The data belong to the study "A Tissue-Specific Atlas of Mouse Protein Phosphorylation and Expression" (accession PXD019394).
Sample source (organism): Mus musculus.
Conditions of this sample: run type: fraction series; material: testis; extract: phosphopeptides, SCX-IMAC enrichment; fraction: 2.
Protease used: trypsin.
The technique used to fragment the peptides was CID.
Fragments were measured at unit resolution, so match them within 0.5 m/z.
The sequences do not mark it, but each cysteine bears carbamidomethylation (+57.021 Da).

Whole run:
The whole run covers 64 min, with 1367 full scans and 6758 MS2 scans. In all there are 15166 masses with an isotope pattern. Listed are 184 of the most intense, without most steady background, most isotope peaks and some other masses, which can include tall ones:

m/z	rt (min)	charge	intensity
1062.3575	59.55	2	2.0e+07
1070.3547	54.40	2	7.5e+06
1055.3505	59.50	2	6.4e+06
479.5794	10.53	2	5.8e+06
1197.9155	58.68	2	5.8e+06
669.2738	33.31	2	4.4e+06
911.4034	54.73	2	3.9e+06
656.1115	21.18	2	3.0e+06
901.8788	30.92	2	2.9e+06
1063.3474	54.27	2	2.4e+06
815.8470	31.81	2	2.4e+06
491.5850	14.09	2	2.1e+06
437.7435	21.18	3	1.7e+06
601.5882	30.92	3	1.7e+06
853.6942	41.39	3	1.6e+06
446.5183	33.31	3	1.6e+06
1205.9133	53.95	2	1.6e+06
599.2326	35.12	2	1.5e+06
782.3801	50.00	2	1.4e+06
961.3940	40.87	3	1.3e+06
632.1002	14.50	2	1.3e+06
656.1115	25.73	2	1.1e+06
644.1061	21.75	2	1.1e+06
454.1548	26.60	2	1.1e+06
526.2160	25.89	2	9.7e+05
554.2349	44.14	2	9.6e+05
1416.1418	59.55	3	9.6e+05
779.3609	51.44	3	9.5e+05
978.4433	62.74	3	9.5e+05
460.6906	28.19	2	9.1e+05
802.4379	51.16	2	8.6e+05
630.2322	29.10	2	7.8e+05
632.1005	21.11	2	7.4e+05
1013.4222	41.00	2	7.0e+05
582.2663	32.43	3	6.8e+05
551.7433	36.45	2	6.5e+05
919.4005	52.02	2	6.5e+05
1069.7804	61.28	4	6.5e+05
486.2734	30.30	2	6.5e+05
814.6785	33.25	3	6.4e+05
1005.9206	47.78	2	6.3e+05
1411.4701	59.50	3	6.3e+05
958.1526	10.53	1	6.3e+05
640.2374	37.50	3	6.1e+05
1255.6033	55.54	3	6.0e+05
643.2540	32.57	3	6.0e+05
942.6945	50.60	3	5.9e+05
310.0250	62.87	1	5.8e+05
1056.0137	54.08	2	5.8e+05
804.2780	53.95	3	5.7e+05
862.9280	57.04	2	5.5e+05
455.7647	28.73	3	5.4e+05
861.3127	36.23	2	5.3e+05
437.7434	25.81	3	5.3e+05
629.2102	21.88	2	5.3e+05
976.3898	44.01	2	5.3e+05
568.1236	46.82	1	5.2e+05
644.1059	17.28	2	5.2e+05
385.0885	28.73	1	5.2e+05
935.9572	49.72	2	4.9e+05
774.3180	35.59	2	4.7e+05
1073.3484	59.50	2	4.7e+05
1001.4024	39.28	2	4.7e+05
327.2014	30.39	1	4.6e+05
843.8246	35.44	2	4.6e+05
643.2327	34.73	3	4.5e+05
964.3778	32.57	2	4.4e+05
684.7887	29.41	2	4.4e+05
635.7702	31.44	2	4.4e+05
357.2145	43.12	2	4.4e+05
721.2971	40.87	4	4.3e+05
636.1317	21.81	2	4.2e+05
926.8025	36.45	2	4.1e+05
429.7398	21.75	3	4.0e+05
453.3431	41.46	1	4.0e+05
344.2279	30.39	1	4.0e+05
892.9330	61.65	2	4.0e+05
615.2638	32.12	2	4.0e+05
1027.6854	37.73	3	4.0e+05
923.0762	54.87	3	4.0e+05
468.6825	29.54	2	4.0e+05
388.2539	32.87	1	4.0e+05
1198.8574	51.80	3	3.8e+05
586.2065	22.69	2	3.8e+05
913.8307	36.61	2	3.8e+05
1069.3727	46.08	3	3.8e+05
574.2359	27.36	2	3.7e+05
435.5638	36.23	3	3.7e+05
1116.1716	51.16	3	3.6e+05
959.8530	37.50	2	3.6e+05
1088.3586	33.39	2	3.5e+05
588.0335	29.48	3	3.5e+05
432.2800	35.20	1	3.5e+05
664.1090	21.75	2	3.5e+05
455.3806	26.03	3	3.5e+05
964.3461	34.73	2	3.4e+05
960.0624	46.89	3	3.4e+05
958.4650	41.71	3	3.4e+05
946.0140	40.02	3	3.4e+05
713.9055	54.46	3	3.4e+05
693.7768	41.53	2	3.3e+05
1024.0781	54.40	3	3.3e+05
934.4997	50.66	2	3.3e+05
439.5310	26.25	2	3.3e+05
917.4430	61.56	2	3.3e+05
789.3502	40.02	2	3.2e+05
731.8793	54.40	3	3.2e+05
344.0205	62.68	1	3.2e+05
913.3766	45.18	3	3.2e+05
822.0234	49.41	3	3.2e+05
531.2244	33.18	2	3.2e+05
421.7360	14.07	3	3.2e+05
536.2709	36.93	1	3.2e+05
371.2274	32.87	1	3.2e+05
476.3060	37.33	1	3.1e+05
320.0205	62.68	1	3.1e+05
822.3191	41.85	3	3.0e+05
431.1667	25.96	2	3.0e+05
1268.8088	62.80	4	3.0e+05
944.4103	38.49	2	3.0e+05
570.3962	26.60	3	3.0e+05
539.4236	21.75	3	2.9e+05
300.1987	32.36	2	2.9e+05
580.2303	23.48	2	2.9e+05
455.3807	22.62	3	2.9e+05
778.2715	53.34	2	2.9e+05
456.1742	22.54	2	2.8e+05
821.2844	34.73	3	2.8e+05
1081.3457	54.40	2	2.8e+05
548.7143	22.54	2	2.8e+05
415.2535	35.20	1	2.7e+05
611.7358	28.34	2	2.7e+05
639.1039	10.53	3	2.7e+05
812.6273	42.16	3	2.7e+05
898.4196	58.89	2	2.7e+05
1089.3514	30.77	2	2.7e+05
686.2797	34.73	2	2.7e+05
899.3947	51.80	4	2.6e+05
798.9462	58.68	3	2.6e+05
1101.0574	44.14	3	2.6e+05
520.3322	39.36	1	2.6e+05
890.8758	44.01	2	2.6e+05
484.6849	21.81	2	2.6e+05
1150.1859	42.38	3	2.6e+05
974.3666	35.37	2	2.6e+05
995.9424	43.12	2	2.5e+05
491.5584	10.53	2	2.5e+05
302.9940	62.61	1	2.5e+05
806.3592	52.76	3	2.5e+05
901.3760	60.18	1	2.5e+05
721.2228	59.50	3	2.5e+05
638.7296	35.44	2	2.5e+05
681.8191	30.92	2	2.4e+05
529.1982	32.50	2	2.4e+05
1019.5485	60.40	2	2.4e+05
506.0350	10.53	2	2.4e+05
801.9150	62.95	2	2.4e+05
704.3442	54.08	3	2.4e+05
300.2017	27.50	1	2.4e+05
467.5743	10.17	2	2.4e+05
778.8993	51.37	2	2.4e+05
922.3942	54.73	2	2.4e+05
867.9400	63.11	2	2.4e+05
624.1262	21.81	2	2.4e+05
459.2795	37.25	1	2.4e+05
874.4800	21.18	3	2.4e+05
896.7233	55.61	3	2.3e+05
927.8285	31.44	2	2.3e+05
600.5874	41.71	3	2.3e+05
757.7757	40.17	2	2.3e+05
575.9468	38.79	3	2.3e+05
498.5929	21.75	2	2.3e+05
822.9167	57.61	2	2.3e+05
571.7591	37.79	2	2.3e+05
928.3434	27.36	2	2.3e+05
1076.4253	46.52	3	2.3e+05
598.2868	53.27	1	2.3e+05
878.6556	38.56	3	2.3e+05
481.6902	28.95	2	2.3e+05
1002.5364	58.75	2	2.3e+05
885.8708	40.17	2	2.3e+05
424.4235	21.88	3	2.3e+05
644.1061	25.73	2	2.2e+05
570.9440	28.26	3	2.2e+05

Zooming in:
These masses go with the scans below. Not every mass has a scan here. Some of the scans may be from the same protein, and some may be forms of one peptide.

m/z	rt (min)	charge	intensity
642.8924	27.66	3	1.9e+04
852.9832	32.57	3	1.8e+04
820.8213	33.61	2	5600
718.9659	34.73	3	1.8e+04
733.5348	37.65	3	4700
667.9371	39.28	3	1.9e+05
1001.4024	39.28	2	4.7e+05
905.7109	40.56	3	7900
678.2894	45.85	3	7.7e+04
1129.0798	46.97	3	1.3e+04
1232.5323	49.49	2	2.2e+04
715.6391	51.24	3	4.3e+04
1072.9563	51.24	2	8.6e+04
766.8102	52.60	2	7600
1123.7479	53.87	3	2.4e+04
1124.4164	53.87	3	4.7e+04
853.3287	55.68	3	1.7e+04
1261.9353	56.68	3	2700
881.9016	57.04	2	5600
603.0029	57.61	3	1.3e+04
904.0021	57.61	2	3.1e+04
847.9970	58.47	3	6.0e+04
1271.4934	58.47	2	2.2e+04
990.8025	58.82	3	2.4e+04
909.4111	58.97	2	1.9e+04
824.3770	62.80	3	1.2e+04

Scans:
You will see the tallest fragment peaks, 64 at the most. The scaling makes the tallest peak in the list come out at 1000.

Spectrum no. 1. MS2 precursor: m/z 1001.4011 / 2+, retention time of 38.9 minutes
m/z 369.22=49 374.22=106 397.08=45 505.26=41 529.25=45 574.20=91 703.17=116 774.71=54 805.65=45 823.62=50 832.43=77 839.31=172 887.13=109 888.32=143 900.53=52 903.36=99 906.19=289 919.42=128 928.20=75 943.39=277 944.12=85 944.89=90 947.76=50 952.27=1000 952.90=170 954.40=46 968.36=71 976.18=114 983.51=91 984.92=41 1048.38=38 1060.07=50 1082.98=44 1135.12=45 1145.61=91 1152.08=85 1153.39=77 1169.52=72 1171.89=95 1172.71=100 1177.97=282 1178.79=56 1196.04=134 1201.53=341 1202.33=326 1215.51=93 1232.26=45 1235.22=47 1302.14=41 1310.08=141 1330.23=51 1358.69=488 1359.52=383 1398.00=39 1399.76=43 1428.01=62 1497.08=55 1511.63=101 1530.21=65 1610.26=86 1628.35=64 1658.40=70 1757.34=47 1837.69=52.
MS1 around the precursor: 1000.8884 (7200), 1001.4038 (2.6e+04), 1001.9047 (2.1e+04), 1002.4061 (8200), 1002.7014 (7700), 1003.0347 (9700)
First choice: IIYDS(ph)DS(ph)ESEETVQVK 0.95
Fragment assignments:
y3 +QVK	374.22
y6 +ETV	703.17
y7 +E	832.43
y8 +S	919.42
y9 +E	1048.38
y10 +S(ph)	1215.51
y14 2+	888.32
y15 2+ +I	944.89
b4	505.26
b7 +S(ph)DS(ph)	954.40
b13	1628.35
y12-H3PO4	1399.76
y14-H3PO4 2+	839.31
b10-H3PO4	1201.53
b12-H2O	1511.63
b14-H3PO4	1658.40
b15-H2O	1837.69
y5 or b5-H3PO4	574.20
parent-H3PO4 2+	952.27

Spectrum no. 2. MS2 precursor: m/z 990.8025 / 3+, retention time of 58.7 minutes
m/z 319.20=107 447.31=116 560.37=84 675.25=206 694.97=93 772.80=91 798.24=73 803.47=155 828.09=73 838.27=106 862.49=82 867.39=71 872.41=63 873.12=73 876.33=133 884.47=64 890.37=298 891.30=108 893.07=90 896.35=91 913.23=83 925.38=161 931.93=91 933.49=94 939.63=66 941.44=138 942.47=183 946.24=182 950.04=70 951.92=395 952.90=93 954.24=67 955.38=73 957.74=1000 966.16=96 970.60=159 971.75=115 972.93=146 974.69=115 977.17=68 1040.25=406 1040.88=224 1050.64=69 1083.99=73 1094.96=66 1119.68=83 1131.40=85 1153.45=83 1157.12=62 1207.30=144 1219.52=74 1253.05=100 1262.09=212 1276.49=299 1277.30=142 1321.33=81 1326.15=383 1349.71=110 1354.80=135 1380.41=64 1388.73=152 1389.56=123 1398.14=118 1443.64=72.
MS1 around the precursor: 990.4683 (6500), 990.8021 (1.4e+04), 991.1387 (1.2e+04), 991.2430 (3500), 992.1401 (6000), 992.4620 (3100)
First choice: LPT(ph)PQLSLEDSIS(ph)PLSAAVSQDIQGSR isolated at M+1 0.35 / LPTPQLS(ph)LEDSIS(ph)PLSAAVSQDIQGSR isolated at M+1 0.25 / LPTPQLSLEDS(ph)IS(ph)PLSAAVSQDIQGSR isolated at M+1 0.10 / LPTPQLSLEDSIS(ph)PLS(ph)AAVSQDIQGSR isolated at M+1 0.05 / something unlisted 0.25
Fragment assignments (best match):
y3 +GSR	319.20
y4 +Q	447.31
y5 +I	560.37
y6 +D	675.25
y7 +Q	803.47
y8 +S	890.37
y11 +AAV	1131.40
y15 2+	798.24
b15 2+	876.33
b17 2+ +SA	955.38
b19 2+ +AV	1040.25
b20 2+ +S	1083.99
b23 2+ +QDI	1262.09
b24 2+ +Q	1326.15
b25 2+ +G	1354.80
b26 2+ +S	1398.14
y8-H2O	872.41
b13-H3PO4	1443.64
b15-H2O 2+	867.39
b23-H2O 2+	1253.05
parent-H3PO4 3+	957.74
y8 iso1	891.30

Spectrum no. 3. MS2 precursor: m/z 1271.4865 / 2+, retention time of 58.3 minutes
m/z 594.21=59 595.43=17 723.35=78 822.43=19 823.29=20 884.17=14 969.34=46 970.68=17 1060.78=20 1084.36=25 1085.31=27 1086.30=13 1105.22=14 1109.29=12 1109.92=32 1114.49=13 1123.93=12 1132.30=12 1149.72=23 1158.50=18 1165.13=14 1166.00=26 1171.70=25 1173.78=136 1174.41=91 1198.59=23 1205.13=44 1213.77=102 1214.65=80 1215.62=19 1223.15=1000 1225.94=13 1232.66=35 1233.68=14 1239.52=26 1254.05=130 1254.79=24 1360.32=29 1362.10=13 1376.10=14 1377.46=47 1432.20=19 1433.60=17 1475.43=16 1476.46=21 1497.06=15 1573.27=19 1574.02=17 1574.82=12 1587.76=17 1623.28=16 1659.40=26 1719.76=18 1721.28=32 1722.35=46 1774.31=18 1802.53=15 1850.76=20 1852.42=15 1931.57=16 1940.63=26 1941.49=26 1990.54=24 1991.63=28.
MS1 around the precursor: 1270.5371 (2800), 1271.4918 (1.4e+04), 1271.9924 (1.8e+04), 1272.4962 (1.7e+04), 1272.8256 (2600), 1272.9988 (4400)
First choice: VQLNFS(ph)DS(ph)DYEDFVESTQMK 0.65 / VQLNFS(ph)DSDY(ph)EDFVESTQMK 0.25 / VQLNFSDS(ph)DY(ph)EDFVESTQMK 0.10
Fragment assignments (best match):
y5	594.21
y6 +E	723.35
y8 +FV	969.34
y9 +D	1084.36
y15	1940.63
b11-H3PO4	1360.32
b12-H3PO4	1475.43
b15-H3PO4	1850.76
y10 or y19-NH3 2+	1213.77
y15 iso1	1941.49

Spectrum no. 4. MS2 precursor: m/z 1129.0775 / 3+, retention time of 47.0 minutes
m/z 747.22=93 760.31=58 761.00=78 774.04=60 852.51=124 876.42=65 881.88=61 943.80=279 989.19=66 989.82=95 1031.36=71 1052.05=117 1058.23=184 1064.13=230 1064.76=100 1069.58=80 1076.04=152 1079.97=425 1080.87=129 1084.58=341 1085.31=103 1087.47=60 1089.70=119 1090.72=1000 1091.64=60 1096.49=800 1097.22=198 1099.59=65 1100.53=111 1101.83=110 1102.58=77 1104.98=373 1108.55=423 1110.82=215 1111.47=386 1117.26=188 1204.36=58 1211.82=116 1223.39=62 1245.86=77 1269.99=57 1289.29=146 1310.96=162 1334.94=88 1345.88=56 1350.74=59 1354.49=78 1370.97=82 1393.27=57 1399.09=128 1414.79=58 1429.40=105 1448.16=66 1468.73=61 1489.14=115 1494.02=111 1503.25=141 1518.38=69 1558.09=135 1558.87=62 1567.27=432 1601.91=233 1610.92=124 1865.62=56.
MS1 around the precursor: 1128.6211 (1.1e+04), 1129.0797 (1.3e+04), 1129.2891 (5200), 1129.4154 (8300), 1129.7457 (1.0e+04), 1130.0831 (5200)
First choice: EGSWEKPNDDSFQNSGAQSS(ph)PETS(ph)MFESM(ox) 0.20 / EGSWEKPNDDSFQNSGAQSS(ph)PET(ph)SMFESM(ox) 0.15 / EGSWEKPNDDSFQNSGAQS(ph)S(ph)PETSMFESM(ox) 0.10 / EGSWEKPNDDSFQNS(ph)GAQSS(ph)PETSMFESM(ox) 0.05 / something unlisted 0.50
Fragment assignments (best match):
y16	1865.62
y24 2+	1399.09
b13 2+	761.00
b18 2+	989.82
b25 2+	1429.40
b27 2+ +FE	1567.27
b28 2+ +S	1610.92
y10-H3PO4	1223.39
y25-H3PO4 2+	1414.79
b15-H2O 2+	852.51
b24-H2O 2+	1354.49
b27-H2O 2+	1558.09
b26-NH3 2+ or b26-H2O 2+	1494.02
parent-H3PO4 3+	1096.49

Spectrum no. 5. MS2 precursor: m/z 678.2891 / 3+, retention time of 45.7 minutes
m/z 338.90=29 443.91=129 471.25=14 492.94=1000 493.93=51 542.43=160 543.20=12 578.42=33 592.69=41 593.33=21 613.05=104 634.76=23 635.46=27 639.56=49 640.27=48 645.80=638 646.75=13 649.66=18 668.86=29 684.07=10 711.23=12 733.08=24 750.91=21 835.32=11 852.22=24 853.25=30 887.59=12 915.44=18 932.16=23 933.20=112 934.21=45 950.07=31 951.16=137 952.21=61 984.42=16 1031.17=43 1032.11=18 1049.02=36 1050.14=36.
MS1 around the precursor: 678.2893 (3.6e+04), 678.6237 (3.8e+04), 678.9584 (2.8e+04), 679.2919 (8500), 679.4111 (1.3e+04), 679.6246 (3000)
First choice: SDS(ph)QAS(ph)LTVPLS(ph)PHVVR 0.55 / S(ph)DSQAS(ph)LTVPLS(ph)PHVVR 0.35
Fragment assignments (best match):
y8	984.42
y8 2+	492.94
y9 2+ +V	542.43
y10 2+ +T	592.69
y12 2+ +S(ph)L	733.08
y6-H3PO4 2+	338.90
y8-H3PO4 2+	443.91
b5-H3PO4	471.25
b8-H3PO4	852.22
b8-NH3	933.20
parent-H3PO4 3+	645.80
b8-NH3 iso1	934.21

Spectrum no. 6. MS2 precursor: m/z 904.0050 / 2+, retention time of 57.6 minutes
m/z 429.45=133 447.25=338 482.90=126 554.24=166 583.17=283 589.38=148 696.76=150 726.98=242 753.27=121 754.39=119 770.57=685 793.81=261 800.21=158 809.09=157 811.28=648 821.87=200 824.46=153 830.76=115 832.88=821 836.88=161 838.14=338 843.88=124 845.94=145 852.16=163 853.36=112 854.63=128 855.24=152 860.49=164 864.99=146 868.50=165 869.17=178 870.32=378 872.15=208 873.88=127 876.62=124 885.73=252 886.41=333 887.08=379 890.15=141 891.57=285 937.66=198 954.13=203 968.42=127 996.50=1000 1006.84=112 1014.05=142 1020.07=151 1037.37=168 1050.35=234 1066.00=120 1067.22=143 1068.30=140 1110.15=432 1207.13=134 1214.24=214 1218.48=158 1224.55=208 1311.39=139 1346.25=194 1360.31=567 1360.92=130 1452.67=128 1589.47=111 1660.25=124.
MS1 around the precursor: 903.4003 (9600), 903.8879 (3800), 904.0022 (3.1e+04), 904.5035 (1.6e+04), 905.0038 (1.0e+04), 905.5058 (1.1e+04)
First choice: (carb)-VLVDINNPEPLIQTAK 0.85 / something unlisted 0.15
Fragment assignments:
y4	447.25
y7 +PLI	770.57
y9 +PE	996.50
y10 +N	1110.15
y11 +N	1224.55
y13 +DI	1452.67
y13 2+	726.98
y15 2+ +LV	832.88
b5	583.17
b7 +NN	811.28
b9 +PE	1037.37
y7-NH3	753.27

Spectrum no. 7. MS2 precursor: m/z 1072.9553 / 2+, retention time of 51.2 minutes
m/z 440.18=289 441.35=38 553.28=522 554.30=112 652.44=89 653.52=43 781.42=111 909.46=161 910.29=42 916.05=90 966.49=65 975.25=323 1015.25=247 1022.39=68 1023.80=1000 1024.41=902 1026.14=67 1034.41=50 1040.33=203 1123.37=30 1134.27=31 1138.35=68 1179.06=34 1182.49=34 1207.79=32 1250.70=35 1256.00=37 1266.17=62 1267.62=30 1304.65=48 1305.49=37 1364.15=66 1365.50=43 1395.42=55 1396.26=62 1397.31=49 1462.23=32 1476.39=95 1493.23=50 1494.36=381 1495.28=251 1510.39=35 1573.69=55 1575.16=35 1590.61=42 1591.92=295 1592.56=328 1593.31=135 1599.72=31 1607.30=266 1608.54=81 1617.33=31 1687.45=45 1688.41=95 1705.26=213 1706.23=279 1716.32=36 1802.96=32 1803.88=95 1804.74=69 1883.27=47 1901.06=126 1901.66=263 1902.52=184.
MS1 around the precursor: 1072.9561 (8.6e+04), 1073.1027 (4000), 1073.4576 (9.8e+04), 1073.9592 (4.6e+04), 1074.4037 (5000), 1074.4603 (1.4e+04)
First choice: SEVNS(ph)EDS(ph)DIQEVLPVPK 0.50 / S(ph)EVNSEDS(ph)DIQEVLPVPK 0.45
Fragment assignments (best match):
y4	440.18
y5 +L	553.28
y6 +V	652.44
y7 +E	781.42
y8 +Q	909.46
y11 +S(ph)DI	1304.65
b9	1123.37
b13	1592.56
b16 +LPV	1901.66
y16-H3PO4 2+	916.05
b10-H3PO4	1138.35
b12-H3PO4	1395.42
b12-NH3	1476.39
b13-H3PO4	1494.36
b14-H2O	1687.45
b14-NH3	1688.41
parent-H3PO4 2+	1023.80
y4 iso1	441.35
y5 iso1	554.30
y6 iso1	653.52
y11 iso1	1305.49
b13-H3PO4 iso1	1495.28
b16 iso1	1902.52

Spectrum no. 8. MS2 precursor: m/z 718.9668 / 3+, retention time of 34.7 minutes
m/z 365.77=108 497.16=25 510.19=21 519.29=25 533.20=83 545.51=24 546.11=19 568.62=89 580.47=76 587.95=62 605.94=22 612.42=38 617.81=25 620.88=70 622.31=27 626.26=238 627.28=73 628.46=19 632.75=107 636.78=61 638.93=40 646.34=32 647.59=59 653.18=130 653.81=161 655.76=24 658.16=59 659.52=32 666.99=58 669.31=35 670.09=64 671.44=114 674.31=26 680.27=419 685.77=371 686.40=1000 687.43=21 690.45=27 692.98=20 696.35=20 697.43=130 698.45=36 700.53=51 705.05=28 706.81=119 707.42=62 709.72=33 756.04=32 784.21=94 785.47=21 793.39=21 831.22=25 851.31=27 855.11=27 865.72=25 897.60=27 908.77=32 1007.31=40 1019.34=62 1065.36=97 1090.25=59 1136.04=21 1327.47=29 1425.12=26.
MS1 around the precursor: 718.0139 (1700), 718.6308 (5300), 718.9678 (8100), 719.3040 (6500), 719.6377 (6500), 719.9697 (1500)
First choice: QMSSGLASGAEAPAS(ph)PPPS(ph)PR 0.90
Fragment assignments:
y6 2+	365.77
y9 +PAS(ph)	1065.36
y9 2+	533.20
y10 2+ +A	568.62
y13 2+ +GAE	697.43
b11	1019.34
b11 2+	510.19
y16-H3PO4 2+	784.21
parent-H3PO4 3+	686.40

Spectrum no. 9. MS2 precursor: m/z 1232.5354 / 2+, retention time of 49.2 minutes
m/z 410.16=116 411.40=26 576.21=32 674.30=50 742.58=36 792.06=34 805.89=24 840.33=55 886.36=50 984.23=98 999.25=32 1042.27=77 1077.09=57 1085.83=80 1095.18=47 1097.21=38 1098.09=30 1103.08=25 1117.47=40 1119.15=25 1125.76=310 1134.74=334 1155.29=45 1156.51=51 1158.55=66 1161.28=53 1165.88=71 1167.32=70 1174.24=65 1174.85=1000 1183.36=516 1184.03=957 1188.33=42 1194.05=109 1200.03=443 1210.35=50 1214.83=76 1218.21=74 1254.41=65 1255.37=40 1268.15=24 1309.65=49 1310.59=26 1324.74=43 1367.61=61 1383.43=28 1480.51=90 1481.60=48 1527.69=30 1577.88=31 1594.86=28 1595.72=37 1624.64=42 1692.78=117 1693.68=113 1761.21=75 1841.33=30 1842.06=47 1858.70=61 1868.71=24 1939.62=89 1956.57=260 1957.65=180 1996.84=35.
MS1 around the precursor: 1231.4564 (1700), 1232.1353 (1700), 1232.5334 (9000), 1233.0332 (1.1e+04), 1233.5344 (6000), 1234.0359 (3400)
First choice: GRLT(ph)PS(ph)PDIIVLSDNEASS(ph)PR 0.75 / GRLT(ph)PS(ph)PDIIVLSDNEAS(ph)SPR 0.20
Fragment assignments (best match):
y7	840.33
y9 +SD	1042.27
y10 +L	1155.29
y11 +V	1254.41
y12 +I	1367.61
y13 +I	1480.51
y14 +D	1595.72
y15 +P	1692.78
y17 +PS(ph)	1956.57
y19 2+ +LT(ph)	1125.76
b8	984.23
b9 +I	1097.21
b10 +I	1210.35
b11 +V	1309.65
b14 +LSD	1624.64
y11-H3PO4	1156.51
y15-H3PO4	1594.86
y17-H3PO4	1858.70
y17-NH3	1939.62
y19-H3PO4 2+	1077.09
b4-H3PO4	410.16
b6-H3PO4	674.30
b8-H3PO4	886.36
b9-H3PO4	999.25
b12-H3PO4	1324.74
parent-H3PO4 2+	1184.03
b9 iso1	1098.09
y11 iso1	1255.37
b11 iso1	1310.59
y15 iso1	1693.68
y17 iso1	1957.65

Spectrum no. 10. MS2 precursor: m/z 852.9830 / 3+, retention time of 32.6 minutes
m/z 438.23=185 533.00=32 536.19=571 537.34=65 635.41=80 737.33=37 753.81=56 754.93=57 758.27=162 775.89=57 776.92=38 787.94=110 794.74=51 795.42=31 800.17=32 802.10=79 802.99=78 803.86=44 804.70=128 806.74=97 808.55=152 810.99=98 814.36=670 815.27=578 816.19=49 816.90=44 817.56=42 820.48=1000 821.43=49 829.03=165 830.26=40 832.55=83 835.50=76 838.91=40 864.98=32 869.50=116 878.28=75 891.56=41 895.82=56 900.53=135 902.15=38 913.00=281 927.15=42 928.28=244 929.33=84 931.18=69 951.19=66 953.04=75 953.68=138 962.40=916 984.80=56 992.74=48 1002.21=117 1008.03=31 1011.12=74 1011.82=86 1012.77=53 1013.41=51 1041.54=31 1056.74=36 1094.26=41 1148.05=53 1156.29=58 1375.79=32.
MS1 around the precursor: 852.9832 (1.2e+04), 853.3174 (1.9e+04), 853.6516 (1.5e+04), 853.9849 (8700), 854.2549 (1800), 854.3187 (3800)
First choice: VGECSGPAAVNNS(ph)S(ph)DTESVPS(ph)PR 0.20 / VGECSGPAAVNNSS(ph)DTES(ph)VPS(ph)PR 0.20 / VGECSGPAAVNNS(ph)SDTES(ph)VPS(ph)PR 0.20 / VGECSGPAAVNNS(ph)SDT(ph)ESVPS(ph)PR 0.10 / something unlisted 0.30
Fragment assignments (best match):
y4	536.19
y5 +V	635.41
y14 2+	864.98
y15 2+ +A	900.53
b10	928.28
b19 2+	1011.82
y4-H3PO4	438.23
b16-H3PO4 2+	804.70
b17-H3PO4 2+	869.50
b18-H3PO4 2+	913.00
b19-H2O 2+	1002.21
b8 or y12 2+	758.27
y13-NH3 2+ or y13-H2O 2+	806.74
parent-H3PO4 3+	820.48
b10 iso1	929.33

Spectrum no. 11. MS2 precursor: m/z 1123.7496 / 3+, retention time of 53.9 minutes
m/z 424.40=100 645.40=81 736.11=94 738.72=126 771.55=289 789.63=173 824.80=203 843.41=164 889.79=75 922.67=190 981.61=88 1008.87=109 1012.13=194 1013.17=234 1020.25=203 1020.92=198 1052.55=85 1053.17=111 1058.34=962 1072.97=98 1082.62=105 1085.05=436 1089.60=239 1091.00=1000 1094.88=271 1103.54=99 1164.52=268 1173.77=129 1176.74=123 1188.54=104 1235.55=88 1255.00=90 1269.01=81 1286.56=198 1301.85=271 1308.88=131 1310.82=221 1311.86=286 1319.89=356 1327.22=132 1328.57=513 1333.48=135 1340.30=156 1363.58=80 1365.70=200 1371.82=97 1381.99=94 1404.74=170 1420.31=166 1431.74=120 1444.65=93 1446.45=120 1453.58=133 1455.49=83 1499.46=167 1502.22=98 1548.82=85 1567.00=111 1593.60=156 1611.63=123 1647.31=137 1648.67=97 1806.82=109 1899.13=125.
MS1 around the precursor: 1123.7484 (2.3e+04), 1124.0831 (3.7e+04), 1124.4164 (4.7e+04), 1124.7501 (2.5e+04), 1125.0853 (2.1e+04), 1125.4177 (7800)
First choice: EGSWEKPNDDSFQNSGAQS(ph)S(ph)PETSMFESM 0.35 / EGSWEKPNDDS(ph)FQNSGAQSS(ph)PETSMFESM 0.20 / EGS(ph)WEKPNDDSFQNSGAQSS(ph)PETSMFESM 0.15 / EGSWEKPNDDSFQNS(ph)GAQSS(ph)PETSMFESM 0.15 / something unlisted 0.15
Fragment assignments (best match):
y9	1058.34
y14	1648.67
y25 2+	1455.49
y26 2+ +W	1548.82
b16 2+	889.79
b19 2+ +AQS(ph)	1072.97
b23 2+	1319.89
b24 2+ +S	1363.58
b27 2+ +MFE	1567.00
y28-H2O 2+	1611.63
b26-H3PO4 2+	1453.58
parent-H3PO4 3+	1091.00

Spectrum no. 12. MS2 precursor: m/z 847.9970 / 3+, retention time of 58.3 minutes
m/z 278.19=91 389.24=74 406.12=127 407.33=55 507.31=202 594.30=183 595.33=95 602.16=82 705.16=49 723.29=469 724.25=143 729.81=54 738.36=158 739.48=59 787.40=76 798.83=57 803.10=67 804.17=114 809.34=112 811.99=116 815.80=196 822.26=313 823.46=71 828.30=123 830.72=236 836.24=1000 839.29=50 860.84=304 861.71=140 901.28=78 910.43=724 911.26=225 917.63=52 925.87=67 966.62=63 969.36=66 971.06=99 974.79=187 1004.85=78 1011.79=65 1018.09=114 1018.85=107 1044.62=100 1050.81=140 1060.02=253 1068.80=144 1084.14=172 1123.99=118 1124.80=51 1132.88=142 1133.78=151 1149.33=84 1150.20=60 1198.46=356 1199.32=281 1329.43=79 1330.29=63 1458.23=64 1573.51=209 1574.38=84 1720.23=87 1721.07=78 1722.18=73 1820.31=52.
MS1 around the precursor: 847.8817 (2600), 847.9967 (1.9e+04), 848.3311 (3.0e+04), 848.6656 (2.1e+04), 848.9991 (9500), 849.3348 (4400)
First choice: VQLNFS(ph)DS(ph)DYEDFVESTQMK 0.90 / VQLNFS(ph)DSDY(ph)EDFVESTQMK 0.05
Fragment assignments (best match):
y2 +MK	278.19
y3 +Q	406.12
y4 +T	507.31
y5 +S	594.30
y6 +E	723.29
y7 +V	822.26
y15 2+	971.06
y16 2+ +F	1044.62
b5	602.16
b10	1329.43
b11 +E	1458.23
b11 2+	729.81
b12 +D	1573.51
b12 2+	787.40
b13 2+ +F	860.84
b14 2+ +V	910.43
b15 2+ +E	974.79
b16 2+ +S	1018.09
b17 2+ +T	1068.80
b18 2+ +Q	1132.88
b19 2+ +M	1198.46
y3-NH3	389.24
y6-H2O	705.16
b12-H3PO4 2+	738.36
b13-H3PO4 2+	811.99
b14-H2O 2+	901.28
b15-H3PO4 2+	925.87
b17-H2O 2+	1060.02
b18-H3PO4 2+	1084.14
b18-H2O 2+	1123.99
parent-H3PO4 3+	815.80
y5 iso1	595.33
y6 iso1	724.25
y7 iso1	823.46
b10 iso1	1330.29
b12 iso1	1574.38

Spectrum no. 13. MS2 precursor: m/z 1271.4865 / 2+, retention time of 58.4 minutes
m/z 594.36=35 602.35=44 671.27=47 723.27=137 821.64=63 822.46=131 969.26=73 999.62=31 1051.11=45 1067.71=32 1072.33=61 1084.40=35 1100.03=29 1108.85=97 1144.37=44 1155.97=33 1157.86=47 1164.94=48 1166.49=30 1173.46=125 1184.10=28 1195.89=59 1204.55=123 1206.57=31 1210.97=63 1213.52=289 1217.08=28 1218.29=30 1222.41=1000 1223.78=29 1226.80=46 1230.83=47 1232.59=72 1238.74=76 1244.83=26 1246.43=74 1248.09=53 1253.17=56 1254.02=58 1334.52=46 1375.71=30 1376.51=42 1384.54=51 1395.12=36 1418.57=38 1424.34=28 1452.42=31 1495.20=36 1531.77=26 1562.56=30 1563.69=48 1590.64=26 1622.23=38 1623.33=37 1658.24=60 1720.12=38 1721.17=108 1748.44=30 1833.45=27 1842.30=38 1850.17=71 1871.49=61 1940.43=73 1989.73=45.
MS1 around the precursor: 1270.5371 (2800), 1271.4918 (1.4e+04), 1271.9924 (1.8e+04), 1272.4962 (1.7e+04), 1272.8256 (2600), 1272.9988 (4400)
The same neutral mass as scan 12, at another charge and at about the same time. Shared peaks include scan 12's b5, y5, y6 and y7.
First choice: VQLNFS(ph)DS(ph)DYEDFVESTQMK 0.98
Fragment assignments:
y5	594.36
y6 +E	723.27
y7 +V	822.46
y8 +F	969.26
y9 +D	1084.40
y10 +E	1213.52
y11 +Y	1376.51
y15	1940.43
y18 2+ +LNF	1157.86
b5	602.35
b8 +S(ph)DS(ph)	1051.11
y16-H3PO4	1989.73
y18-H3PO4 2+	1108.85
y19-H3PO4 2+	1173.46
b6-H3PO4	671.27
parent-H3PO4 2+	1222.41

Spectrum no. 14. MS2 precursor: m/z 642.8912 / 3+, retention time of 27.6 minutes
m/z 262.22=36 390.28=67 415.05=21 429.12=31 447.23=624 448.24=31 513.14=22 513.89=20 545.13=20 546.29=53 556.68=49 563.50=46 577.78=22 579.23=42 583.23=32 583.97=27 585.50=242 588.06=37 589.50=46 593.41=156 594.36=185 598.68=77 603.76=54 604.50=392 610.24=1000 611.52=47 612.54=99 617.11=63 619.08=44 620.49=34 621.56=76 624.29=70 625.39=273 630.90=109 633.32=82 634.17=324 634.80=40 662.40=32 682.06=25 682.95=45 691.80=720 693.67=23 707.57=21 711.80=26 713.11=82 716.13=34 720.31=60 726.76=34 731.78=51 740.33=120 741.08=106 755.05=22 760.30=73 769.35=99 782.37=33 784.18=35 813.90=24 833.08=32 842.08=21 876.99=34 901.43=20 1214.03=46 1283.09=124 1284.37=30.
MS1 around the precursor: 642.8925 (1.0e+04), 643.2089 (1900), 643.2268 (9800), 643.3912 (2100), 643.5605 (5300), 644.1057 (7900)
First choice: LADDEGDS(ph)DS(ph)ESVGQSR 0.55 / LADDEGDSDS(ph)ES(ph)VGQSR 0.25 / LADDEGDS(ph)DSES(ph)VGQSR 0.20
Fragment assignments (best match):
y2 +SR	262.22
y3 +Q	390.28
y4 +G	447.23
y5 +V	546.29
y6 +S	633.32
b4	415.05
b7 +EGD	716.13
b13 2+	741.08
b14 2+ +G	769.35
b16 2+ +QS	876.99
y4-H2O	429.12
b11-H3PO4 2+	598.68
b14-H3PO4 2+	720.31
parent-H3PO4 3+	610.24
y4 iso1	448.24

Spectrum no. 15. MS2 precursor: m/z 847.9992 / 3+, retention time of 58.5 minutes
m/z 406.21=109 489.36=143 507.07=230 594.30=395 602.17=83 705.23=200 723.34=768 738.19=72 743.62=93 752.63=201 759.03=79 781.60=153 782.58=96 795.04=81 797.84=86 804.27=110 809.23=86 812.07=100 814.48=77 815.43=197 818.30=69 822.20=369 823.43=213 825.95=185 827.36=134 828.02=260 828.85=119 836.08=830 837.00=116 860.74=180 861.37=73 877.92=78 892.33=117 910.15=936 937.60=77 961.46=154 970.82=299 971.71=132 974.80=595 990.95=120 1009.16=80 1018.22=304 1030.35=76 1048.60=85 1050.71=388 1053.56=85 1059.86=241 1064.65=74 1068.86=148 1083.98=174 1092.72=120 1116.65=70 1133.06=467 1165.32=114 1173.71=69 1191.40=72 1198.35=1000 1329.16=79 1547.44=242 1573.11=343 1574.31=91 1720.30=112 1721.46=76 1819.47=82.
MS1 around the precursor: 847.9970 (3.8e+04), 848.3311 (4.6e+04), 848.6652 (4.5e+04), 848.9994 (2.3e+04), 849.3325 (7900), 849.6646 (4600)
First choice: VQLNFS(ph)DS(ph)DYEDFVESTQMK 0.40 / VQLNFSDS(ph)DY(ph)EDFVESTQMK 0.30 / VQLNFS(ph)DSDY(ph)EDFVESTQMK 0.25
Fragment assignments (best match):
y3 +QMK	406.21
y4 +T	507.07
y5 +S	594.30
y6 +E	723.34
y7 +V	822.20
y15 2+	970.82
b5	602.17
b10	1329.16
b12 +ED	1573.11
b13 +F	1720.30
b13 2+	860.74
b14 +V	1819.47
b14 2+	910.15
b15 2+ +E	974.80
b16 2+ +S	1018.22
b17 2+ +T	1068.86
b18 2+ +Q	1133.06
b19 2+ +M	1198.35
y6-H2O	705.23
y7-H2O	804.27
b12-H3PO4 2+	738.19
b13-H3PO4 2+	812.07
b14-H3PO4 2+	861.37
b16-H2O 2+	1009.16
b17-H2O 2+	1059.86
b18-H3PO4 2+	1083.98
parent-H3PO4 3+	815.43

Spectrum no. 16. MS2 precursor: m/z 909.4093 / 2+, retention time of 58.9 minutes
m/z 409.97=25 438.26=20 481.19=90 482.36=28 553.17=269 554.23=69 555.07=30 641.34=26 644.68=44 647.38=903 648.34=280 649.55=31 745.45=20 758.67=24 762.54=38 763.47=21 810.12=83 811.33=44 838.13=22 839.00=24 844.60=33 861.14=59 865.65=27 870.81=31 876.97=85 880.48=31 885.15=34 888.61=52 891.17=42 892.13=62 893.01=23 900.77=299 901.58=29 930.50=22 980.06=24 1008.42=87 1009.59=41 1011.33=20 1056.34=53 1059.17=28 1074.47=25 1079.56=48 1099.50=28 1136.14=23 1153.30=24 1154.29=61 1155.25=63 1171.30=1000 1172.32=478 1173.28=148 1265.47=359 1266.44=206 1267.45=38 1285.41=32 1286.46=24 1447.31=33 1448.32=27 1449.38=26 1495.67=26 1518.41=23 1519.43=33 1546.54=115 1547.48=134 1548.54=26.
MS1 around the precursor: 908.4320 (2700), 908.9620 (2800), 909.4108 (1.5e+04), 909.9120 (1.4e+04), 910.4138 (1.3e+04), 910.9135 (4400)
First choice: unidentified

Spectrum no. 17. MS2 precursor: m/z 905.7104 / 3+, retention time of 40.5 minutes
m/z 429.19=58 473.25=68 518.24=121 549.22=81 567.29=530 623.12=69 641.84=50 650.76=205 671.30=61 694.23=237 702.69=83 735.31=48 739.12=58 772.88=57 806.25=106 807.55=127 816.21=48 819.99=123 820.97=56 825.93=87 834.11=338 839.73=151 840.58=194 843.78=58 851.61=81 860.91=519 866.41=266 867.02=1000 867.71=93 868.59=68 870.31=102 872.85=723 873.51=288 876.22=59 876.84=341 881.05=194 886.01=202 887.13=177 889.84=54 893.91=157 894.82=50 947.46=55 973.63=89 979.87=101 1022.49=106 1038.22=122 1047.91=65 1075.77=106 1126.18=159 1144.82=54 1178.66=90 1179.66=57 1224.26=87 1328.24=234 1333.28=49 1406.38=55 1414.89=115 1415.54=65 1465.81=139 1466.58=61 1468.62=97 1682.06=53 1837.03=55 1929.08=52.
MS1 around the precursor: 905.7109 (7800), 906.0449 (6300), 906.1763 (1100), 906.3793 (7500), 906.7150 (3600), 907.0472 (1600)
First choice: (pyro)-QAEDTISNASSQLSS(ph)PPTS(ph)PQSSPR 0.75 / something unlisted 0.25
Fragment assignments:
y6	671.30
y10 2+	567.29
y11 2+ +S(ph)	650.76
y12 2+ +S	694.23
y19 2+	1038.22
y21 2+ +TI	1144.82
b14	1415.54
b16 2+ +S(ph)P	840.58
y4-NH3	429.19
y10-H3PO4 2+	518.24
b6-H2O	623.12
b20-H3PO4 2+	1022.49
parent-H3PO4 3+	872.85

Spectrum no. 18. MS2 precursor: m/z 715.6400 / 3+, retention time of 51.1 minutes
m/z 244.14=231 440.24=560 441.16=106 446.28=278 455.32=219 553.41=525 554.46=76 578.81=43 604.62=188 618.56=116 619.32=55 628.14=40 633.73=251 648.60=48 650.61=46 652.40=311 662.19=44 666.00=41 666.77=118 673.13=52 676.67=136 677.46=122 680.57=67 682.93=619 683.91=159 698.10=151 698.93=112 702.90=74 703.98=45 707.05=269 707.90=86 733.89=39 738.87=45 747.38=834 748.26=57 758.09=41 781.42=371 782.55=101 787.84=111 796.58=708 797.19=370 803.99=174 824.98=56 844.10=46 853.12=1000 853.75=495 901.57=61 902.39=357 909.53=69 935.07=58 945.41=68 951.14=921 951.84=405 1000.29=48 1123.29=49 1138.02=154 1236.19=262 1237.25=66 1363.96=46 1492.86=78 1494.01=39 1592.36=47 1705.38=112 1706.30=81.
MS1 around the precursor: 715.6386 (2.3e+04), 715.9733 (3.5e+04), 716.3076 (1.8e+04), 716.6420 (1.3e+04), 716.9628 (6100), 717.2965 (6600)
First choice: S(ph)EVNS(ph)EDSDIQEVLPVPK 0.60 / S(ph)EVNSEDS(ph)DIQEVLPVPK 0.20 / SEVNS(ph)EDS(ph)DIQEVLPVPK 0.20
Fragment assignments (best match):
y2 +PK	244.14
y4 +PV	440.24
y5 +L	553.41
y6 +V	652.40
y7 +E	781.42
y8 +Q	909.53
y8 2+	455.32
b9	1123.29
b10 +I	1236.19
b10 2+	618.56
b12 2+ +QE	747.38
b13 +V	1592.36
b13 2+	796.58
b14 +L	1705.38
b14 2+	853.75
b16 2+ +PV	951.84
b11-H3PO4 2+	633.73
b12-H3PO4 2+	698.10
b13-H2O 2+	787.84
y4 iso1	441.16
y5 iso1	554.46
y7 iso1	782.55
b10 iso1	1237.25
b14 iso1	1706.30

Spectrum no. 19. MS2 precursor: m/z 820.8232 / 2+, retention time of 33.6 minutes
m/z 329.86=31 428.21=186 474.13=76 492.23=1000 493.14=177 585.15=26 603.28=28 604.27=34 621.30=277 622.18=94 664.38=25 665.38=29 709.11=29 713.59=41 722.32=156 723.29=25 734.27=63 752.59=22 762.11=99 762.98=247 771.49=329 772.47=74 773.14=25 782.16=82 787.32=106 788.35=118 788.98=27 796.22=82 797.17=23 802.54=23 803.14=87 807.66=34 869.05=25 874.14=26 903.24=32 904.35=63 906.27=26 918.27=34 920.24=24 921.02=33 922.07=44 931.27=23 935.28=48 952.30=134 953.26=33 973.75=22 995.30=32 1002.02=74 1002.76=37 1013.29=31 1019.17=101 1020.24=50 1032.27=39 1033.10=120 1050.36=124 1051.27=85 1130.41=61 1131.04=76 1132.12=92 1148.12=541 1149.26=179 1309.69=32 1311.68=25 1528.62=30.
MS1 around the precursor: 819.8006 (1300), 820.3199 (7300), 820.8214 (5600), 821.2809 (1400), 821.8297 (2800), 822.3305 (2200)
First choice: NLNS(ph)S(ph)TELEPM(ox)TK isolated at M+1 0.45 / NLNS(ph)ST(ph)ELEPM(ox)TK isolated at M+1 0.20 / NLNSS(ph)T(ph)ELEPM(ox)TK isolated at M+1 0.15 / something unlisted 0.20
Fragment assignments (best match):
y4	492.23
y5 +E	621.30
y6 +L	734.27
y12 2+	762.98
b7	906.27
b8 +L	1019.17
b9 +E	1148.12
y9-H3PO4	1033.10
b9-H3PO4	1050.36
b9-H2O	1130.41
parent-H3PO4 2+	771.49
y4 iso1	493.14
y5 iso1	622.18
b8 iso1	1020.24
b9-H3PO4 iso1	1051.27
b9 iso1	1149.26

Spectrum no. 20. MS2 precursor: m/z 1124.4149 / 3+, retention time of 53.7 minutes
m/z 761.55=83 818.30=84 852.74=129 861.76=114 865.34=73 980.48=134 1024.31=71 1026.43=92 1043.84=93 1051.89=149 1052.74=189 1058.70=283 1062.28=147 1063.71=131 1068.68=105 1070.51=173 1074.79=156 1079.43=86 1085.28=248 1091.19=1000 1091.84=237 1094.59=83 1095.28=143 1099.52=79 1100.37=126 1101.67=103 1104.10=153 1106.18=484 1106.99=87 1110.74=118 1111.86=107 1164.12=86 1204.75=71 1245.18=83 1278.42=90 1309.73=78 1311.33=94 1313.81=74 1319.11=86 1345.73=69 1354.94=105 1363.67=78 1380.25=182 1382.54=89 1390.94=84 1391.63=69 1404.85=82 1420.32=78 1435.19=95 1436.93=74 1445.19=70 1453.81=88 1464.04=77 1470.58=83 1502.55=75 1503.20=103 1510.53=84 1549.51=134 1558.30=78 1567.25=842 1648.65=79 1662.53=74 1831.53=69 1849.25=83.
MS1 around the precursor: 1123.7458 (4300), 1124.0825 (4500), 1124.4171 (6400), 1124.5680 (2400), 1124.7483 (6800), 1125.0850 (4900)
First choice: EGSWEKPNDDSFQNS(ph)GAQSS(ph)PETSMFESM isolated at M+2 0.25 / EGSWEKPNDDS(ph)FQNSGAQSS(ph)PETSMFESM isolated at M+2 0.20 / EGSWEKPNDDSFQNS(ph)GAQS(ph)SPETSMFESM isolated at M+2 0.10 / EGSWEKPNDDS(ph)FQNSGAQS(ph)SPETSMFESM isolated at M+2 0.05 / something unlisted 0.40
Fragment assignments (best match):
y24 2+	1390.94
b14 2+	818.30
b21 2+	1204.75
b24 2+ +ETS	1363.67
b27 2+ +MFE	1567.25
y14-H3PO4	1470.58
b9-NH3	1026.43
b19-H3PO4 2+	1024.31
b25-H3PO4 2+	1380.25
b26-H3PO4 2+	1453.81
b27-H2O 2+	1558.30
parent-H3PO4 3+	1091.19

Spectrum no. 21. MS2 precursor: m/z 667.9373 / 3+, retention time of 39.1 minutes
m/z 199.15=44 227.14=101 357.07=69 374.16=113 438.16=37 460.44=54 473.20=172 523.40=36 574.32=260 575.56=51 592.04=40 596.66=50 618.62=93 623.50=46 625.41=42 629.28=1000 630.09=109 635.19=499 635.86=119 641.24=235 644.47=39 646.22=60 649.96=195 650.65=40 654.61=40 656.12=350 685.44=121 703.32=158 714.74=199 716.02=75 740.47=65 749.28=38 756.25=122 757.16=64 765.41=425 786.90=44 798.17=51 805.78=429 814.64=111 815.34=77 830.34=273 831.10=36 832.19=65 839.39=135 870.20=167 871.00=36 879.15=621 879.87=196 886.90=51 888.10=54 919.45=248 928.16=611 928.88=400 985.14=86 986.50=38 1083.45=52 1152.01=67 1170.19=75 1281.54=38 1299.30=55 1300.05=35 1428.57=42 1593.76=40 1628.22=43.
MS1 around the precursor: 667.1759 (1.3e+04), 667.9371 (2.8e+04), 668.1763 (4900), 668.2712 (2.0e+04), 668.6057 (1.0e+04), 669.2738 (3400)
Same neutral mass as scan 1, in a different charge state and at about the same time. Recurring here: scan 1's y3, y6 and y8.
First choice: IIYDS(ph)DS(ph)ESEETVQVK 0.85 / IIY(ph)DS(ph)DSESEETVQVK 0.10
Fragment assignments (best match):
y3 +QVK	374.16
y4 +V	473.20
y5 +T	574.32
y6 +E	703.32
y8 +SE	919.45
y8 2+	460.44
y12 2+	749.28
b2 +II	227.14
b9	1170.19
b10 +E	1299.30
b10 2+	649.96
b11 2+ +E	714.74
b12 2+ +T	765.41
b13 2+ +V	814.64
b15 2+ +QV	928.16
y3-NH3	357.07
y7-NH3	815.34
y14-H3PO4 2+	839.39
b10-H2O 2+	641.24
b12-H2O 2+	756.25
b13-H2O 2+	805.78
a2	199.15
b14-H2O 2+ or b14-NH3 2+	870.20
b14 2+ or b15-H3PO4 2+	879.15
parent-H3PO4 3+	635.19

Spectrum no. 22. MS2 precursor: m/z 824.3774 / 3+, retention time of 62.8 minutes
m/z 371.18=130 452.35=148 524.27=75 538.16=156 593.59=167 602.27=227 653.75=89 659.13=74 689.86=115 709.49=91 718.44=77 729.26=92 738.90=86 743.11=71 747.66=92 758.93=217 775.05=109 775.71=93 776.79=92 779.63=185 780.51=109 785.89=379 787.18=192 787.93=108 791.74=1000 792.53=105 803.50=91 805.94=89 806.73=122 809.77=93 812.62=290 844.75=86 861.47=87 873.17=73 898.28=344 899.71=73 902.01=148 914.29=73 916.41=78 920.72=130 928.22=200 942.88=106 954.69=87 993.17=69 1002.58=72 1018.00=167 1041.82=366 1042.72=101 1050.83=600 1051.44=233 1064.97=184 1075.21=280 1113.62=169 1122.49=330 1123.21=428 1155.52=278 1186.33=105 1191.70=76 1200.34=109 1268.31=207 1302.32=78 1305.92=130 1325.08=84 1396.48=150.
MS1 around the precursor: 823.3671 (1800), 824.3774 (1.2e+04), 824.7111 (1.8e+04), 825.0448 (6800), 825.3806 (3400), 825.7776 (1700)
First choice: LIGSPPWFGSLIQGS(ph)PNSS(ph)PNR 0.70 / LIGSPPWFGSLIQGS(ph)PNS(ph)SPNR 0.15 / something unlisted 0.15
Fragment assignments (best match):
y8	1018.00
y9 +G	1075.21
y9 2+	538.16
y10 2+ +Q	602.27
y11 2+ +I	659.13
y13 2+ +SL	758.93
y14 2+ +G	787.18
y17 2+ +PWF	1002.58
y18 2+ +P	1050.83
y20 2+ +GS	1123.21
b4	371.18
b8	898.28
b11 +GSL	1155.52
b12 +I	1268.31
b13 +Q	1396.48
b17 2+	916.41
y17-H2O 2+	993.17
y18-H2O 2+	1041.82
b13-H2O 2+	689.86
b14-H2O 2+	718.44
parent-H3PO4 3+	791.74

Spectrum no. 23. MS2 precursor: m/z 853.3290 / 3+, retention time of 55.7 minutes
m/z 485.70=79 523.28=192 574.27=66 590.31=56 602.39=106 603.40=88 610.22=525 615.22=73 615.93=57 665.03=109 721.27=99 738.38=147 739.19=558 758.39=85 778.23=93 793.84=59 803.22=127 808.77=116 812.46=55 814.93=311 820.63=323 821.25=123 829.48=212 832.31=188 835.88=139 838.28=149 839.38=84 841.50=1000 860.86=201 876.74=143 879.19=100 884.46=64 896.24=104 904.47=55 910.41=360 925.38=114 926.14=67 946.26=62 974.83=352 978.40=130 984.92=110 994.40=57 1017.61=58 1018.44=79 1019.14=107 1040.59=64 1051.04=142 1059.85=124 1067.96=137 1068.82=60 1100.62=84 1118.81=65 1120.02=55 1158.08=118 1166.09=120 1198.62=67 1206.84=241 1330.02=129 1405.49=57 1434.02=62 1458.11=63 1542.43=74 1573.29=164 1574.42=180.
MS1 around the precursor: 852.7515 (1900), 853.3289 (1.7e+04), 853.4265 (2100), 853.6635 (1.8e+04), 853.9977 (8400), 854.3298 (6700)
Relative to scan 12, this peptide measures about 16.00 Da heavier. The peaks in common include scan 12's b5, b12, b13 2+, b14 2+, b15 2+ and b16 2+. Moved by the same mass, divided by the ion's charge: that scan's b19 2+ to 1206.84, y4 to 523.28, y5 to 610.22, y6 to 739.19, y7 to 838.28.
First choice: VQLNFS(ph)DS(ph)DYEDFVESTQM(ox)K 0.60 / VQLNFS(ph)DSDY(ph)EDFVESTQM(ox)K 0.30 / VQLNFSDS(ph)DY(ph)EDFVESTQM(ox)K 0.05
Fragment assignments (best match):
y4	523.28
y5 +S	610.22
y6 +E	739.19
y7 +V	838.28
y10 2+ +EDF	615.22
b5	602.39
b7 +S(ph)D	884.46
b10 2+ +S(ph)DY	665.03
b12 +ED	1573.29
b13 2+ +F	860.86
b14 2+ +V	910.41
b15 2+ +E	974.83
b16 2+ +S	1018.44
b19 2+ +TQM(ox)	1206.84
b12-H3PO4 2+	738.38
b12-H2O 2+	778.23
b17-H2O 2+	1059.85
a5	574.27
y18 2+ or b9	1166.09
parent-H3PO4 3+	820.63
y7 iso1	839.38
b12 iso1	1574.42

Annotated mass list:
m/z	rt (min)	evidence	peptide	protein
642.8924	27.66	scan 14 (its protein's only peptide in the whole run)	LADDEGDS(ph)DS(ph)ESVGQSR (site uncertain)	Baz1b (rests on one peptide)
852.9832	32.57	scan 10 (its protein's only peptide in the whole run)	VGECSGPAAVNNS(ph)S(ph)DTESVPS(ph)PR (only a guess)	Ncor2, if the peptide is right (rests on one peptide)
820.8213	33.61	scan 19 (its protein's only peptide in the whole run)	NLNS(ph)S(ph)TELEPM(ox)TK isolated at M+1 (only a guess)	Vsig1, if the peptide is right (rests on one peptide)
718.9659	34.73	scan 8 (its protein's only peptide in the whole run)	QMSSGLASGAEAPAS(ph)PPPS(ph)PR	Zc3h3 (rests on one peptide)
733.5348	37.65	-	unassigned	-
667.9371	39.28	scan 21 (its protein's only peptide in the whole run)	IIYDS(ph)DS(ph)ESEETVQVK (site uncertain)	Rfc1 (rests on one peptide)
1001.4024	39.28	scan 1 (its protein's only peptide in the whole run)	IIYDS(ph)DS(ph)ESEETVQVK	Rfc1 (rests on one peptide)
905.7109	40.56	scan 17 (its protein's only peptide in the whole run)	(pyro)-QAEDTISNASSQLSS(ph)PPTS(ph)PQSSPR (uncertain)	Rapgef2, if the peptide is right (rests on one peptide)
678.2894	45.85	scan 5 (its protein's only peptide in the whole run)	SDS(ph)QAS(ph)LTVPLS(ph)PHVVR (site uncertain)	Smcr8 (rests on one peptide)
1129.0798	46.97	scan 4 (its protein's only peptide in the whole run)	EGSWEKPNDDSFQNSGAQSS(ph)PETS(ph)MFESM(ox) (only a guess)	Tdrkh, if the peptide is right (rests on one peptide)
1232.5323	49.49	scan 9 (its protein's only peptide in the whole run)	GRLT(ph)PS(ph)PDIIVLSDNEASS(ph)PR (site uncertain)	Gatad2b (rests on one peptide)
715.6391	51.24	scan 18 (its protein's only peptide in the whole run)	S(ph)EVNS(ph)EDSDIQEVLPVPK (site uncertain)	Tspyl2 (rests on one peptide)
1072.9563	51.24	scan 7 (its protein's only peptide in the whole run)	SEVNS(ph)EDS(ph)DIQEVLPVPK (site uncertain)	Tspyl2 (rests on one peptide)
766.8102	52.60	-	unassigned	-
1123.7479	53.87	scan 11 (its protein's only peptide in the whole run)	EGSWEKPNDDSFQNSGAQS(ph)S(ph)PETSMFESM (site uncertain)	Tdrkh (rests on one peptide)
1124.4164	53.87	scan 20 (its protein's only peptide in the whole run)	EGSWEKPNDDSFQNS(ph)GAQSS(ph)PETSMFESM isolated at M+2 (only a guess)	Tdrkh, if the peptide is right (rests on one peptide)
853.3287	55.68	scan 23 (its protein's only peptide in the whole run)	VQLNFS(ph)DS(ph)DYEDFVESTQM(ox)K (site uncertain)	Predicted gene, 61610 (A0ABA7IXF1) (rests on one peptide)
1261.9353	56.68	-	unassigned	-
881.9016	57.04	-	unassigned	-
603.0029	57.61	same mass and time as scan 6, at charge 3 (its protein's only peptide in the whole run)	(carb)-VLVDINNPEPLIQTAK	Cct5 (rests on one peptide)
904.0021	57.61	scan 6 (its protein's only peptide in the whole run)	(carb)-VLVDINNPEPLIQTAK	Cct5 (rests on one peptide)
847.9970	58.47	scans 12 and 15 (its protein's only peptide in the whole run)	VQLNFS(ph)DS(ph)DYEDFVESTQMK (site uncertain)	Predicted gene, 61610 (A0ABA7IXF1) (rests on one peptide)
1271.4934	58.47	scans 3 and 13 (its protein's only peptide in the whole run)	VQLNFS(ph)DS(ph)DYEDFVESTQMK	Predicted gene, 61610 (A0ABA7IXF1) (rests on one peptide)
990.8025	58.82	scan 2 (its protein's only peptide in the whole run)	LPT(ph)PQLSLEDSIS(ph)PLSAAVSQDIQGSR isolated at M+1 (only a guess)	Tdrd6, if the peptide is right (rests on one peptide)
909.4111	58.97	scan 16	unassigned	-
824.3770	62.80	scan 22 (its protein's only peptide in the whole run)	LIGSPPWFGSLIQGS(ph)PNSS(ph)PNR (site uncertain)	Tex14 (rests on one peptide)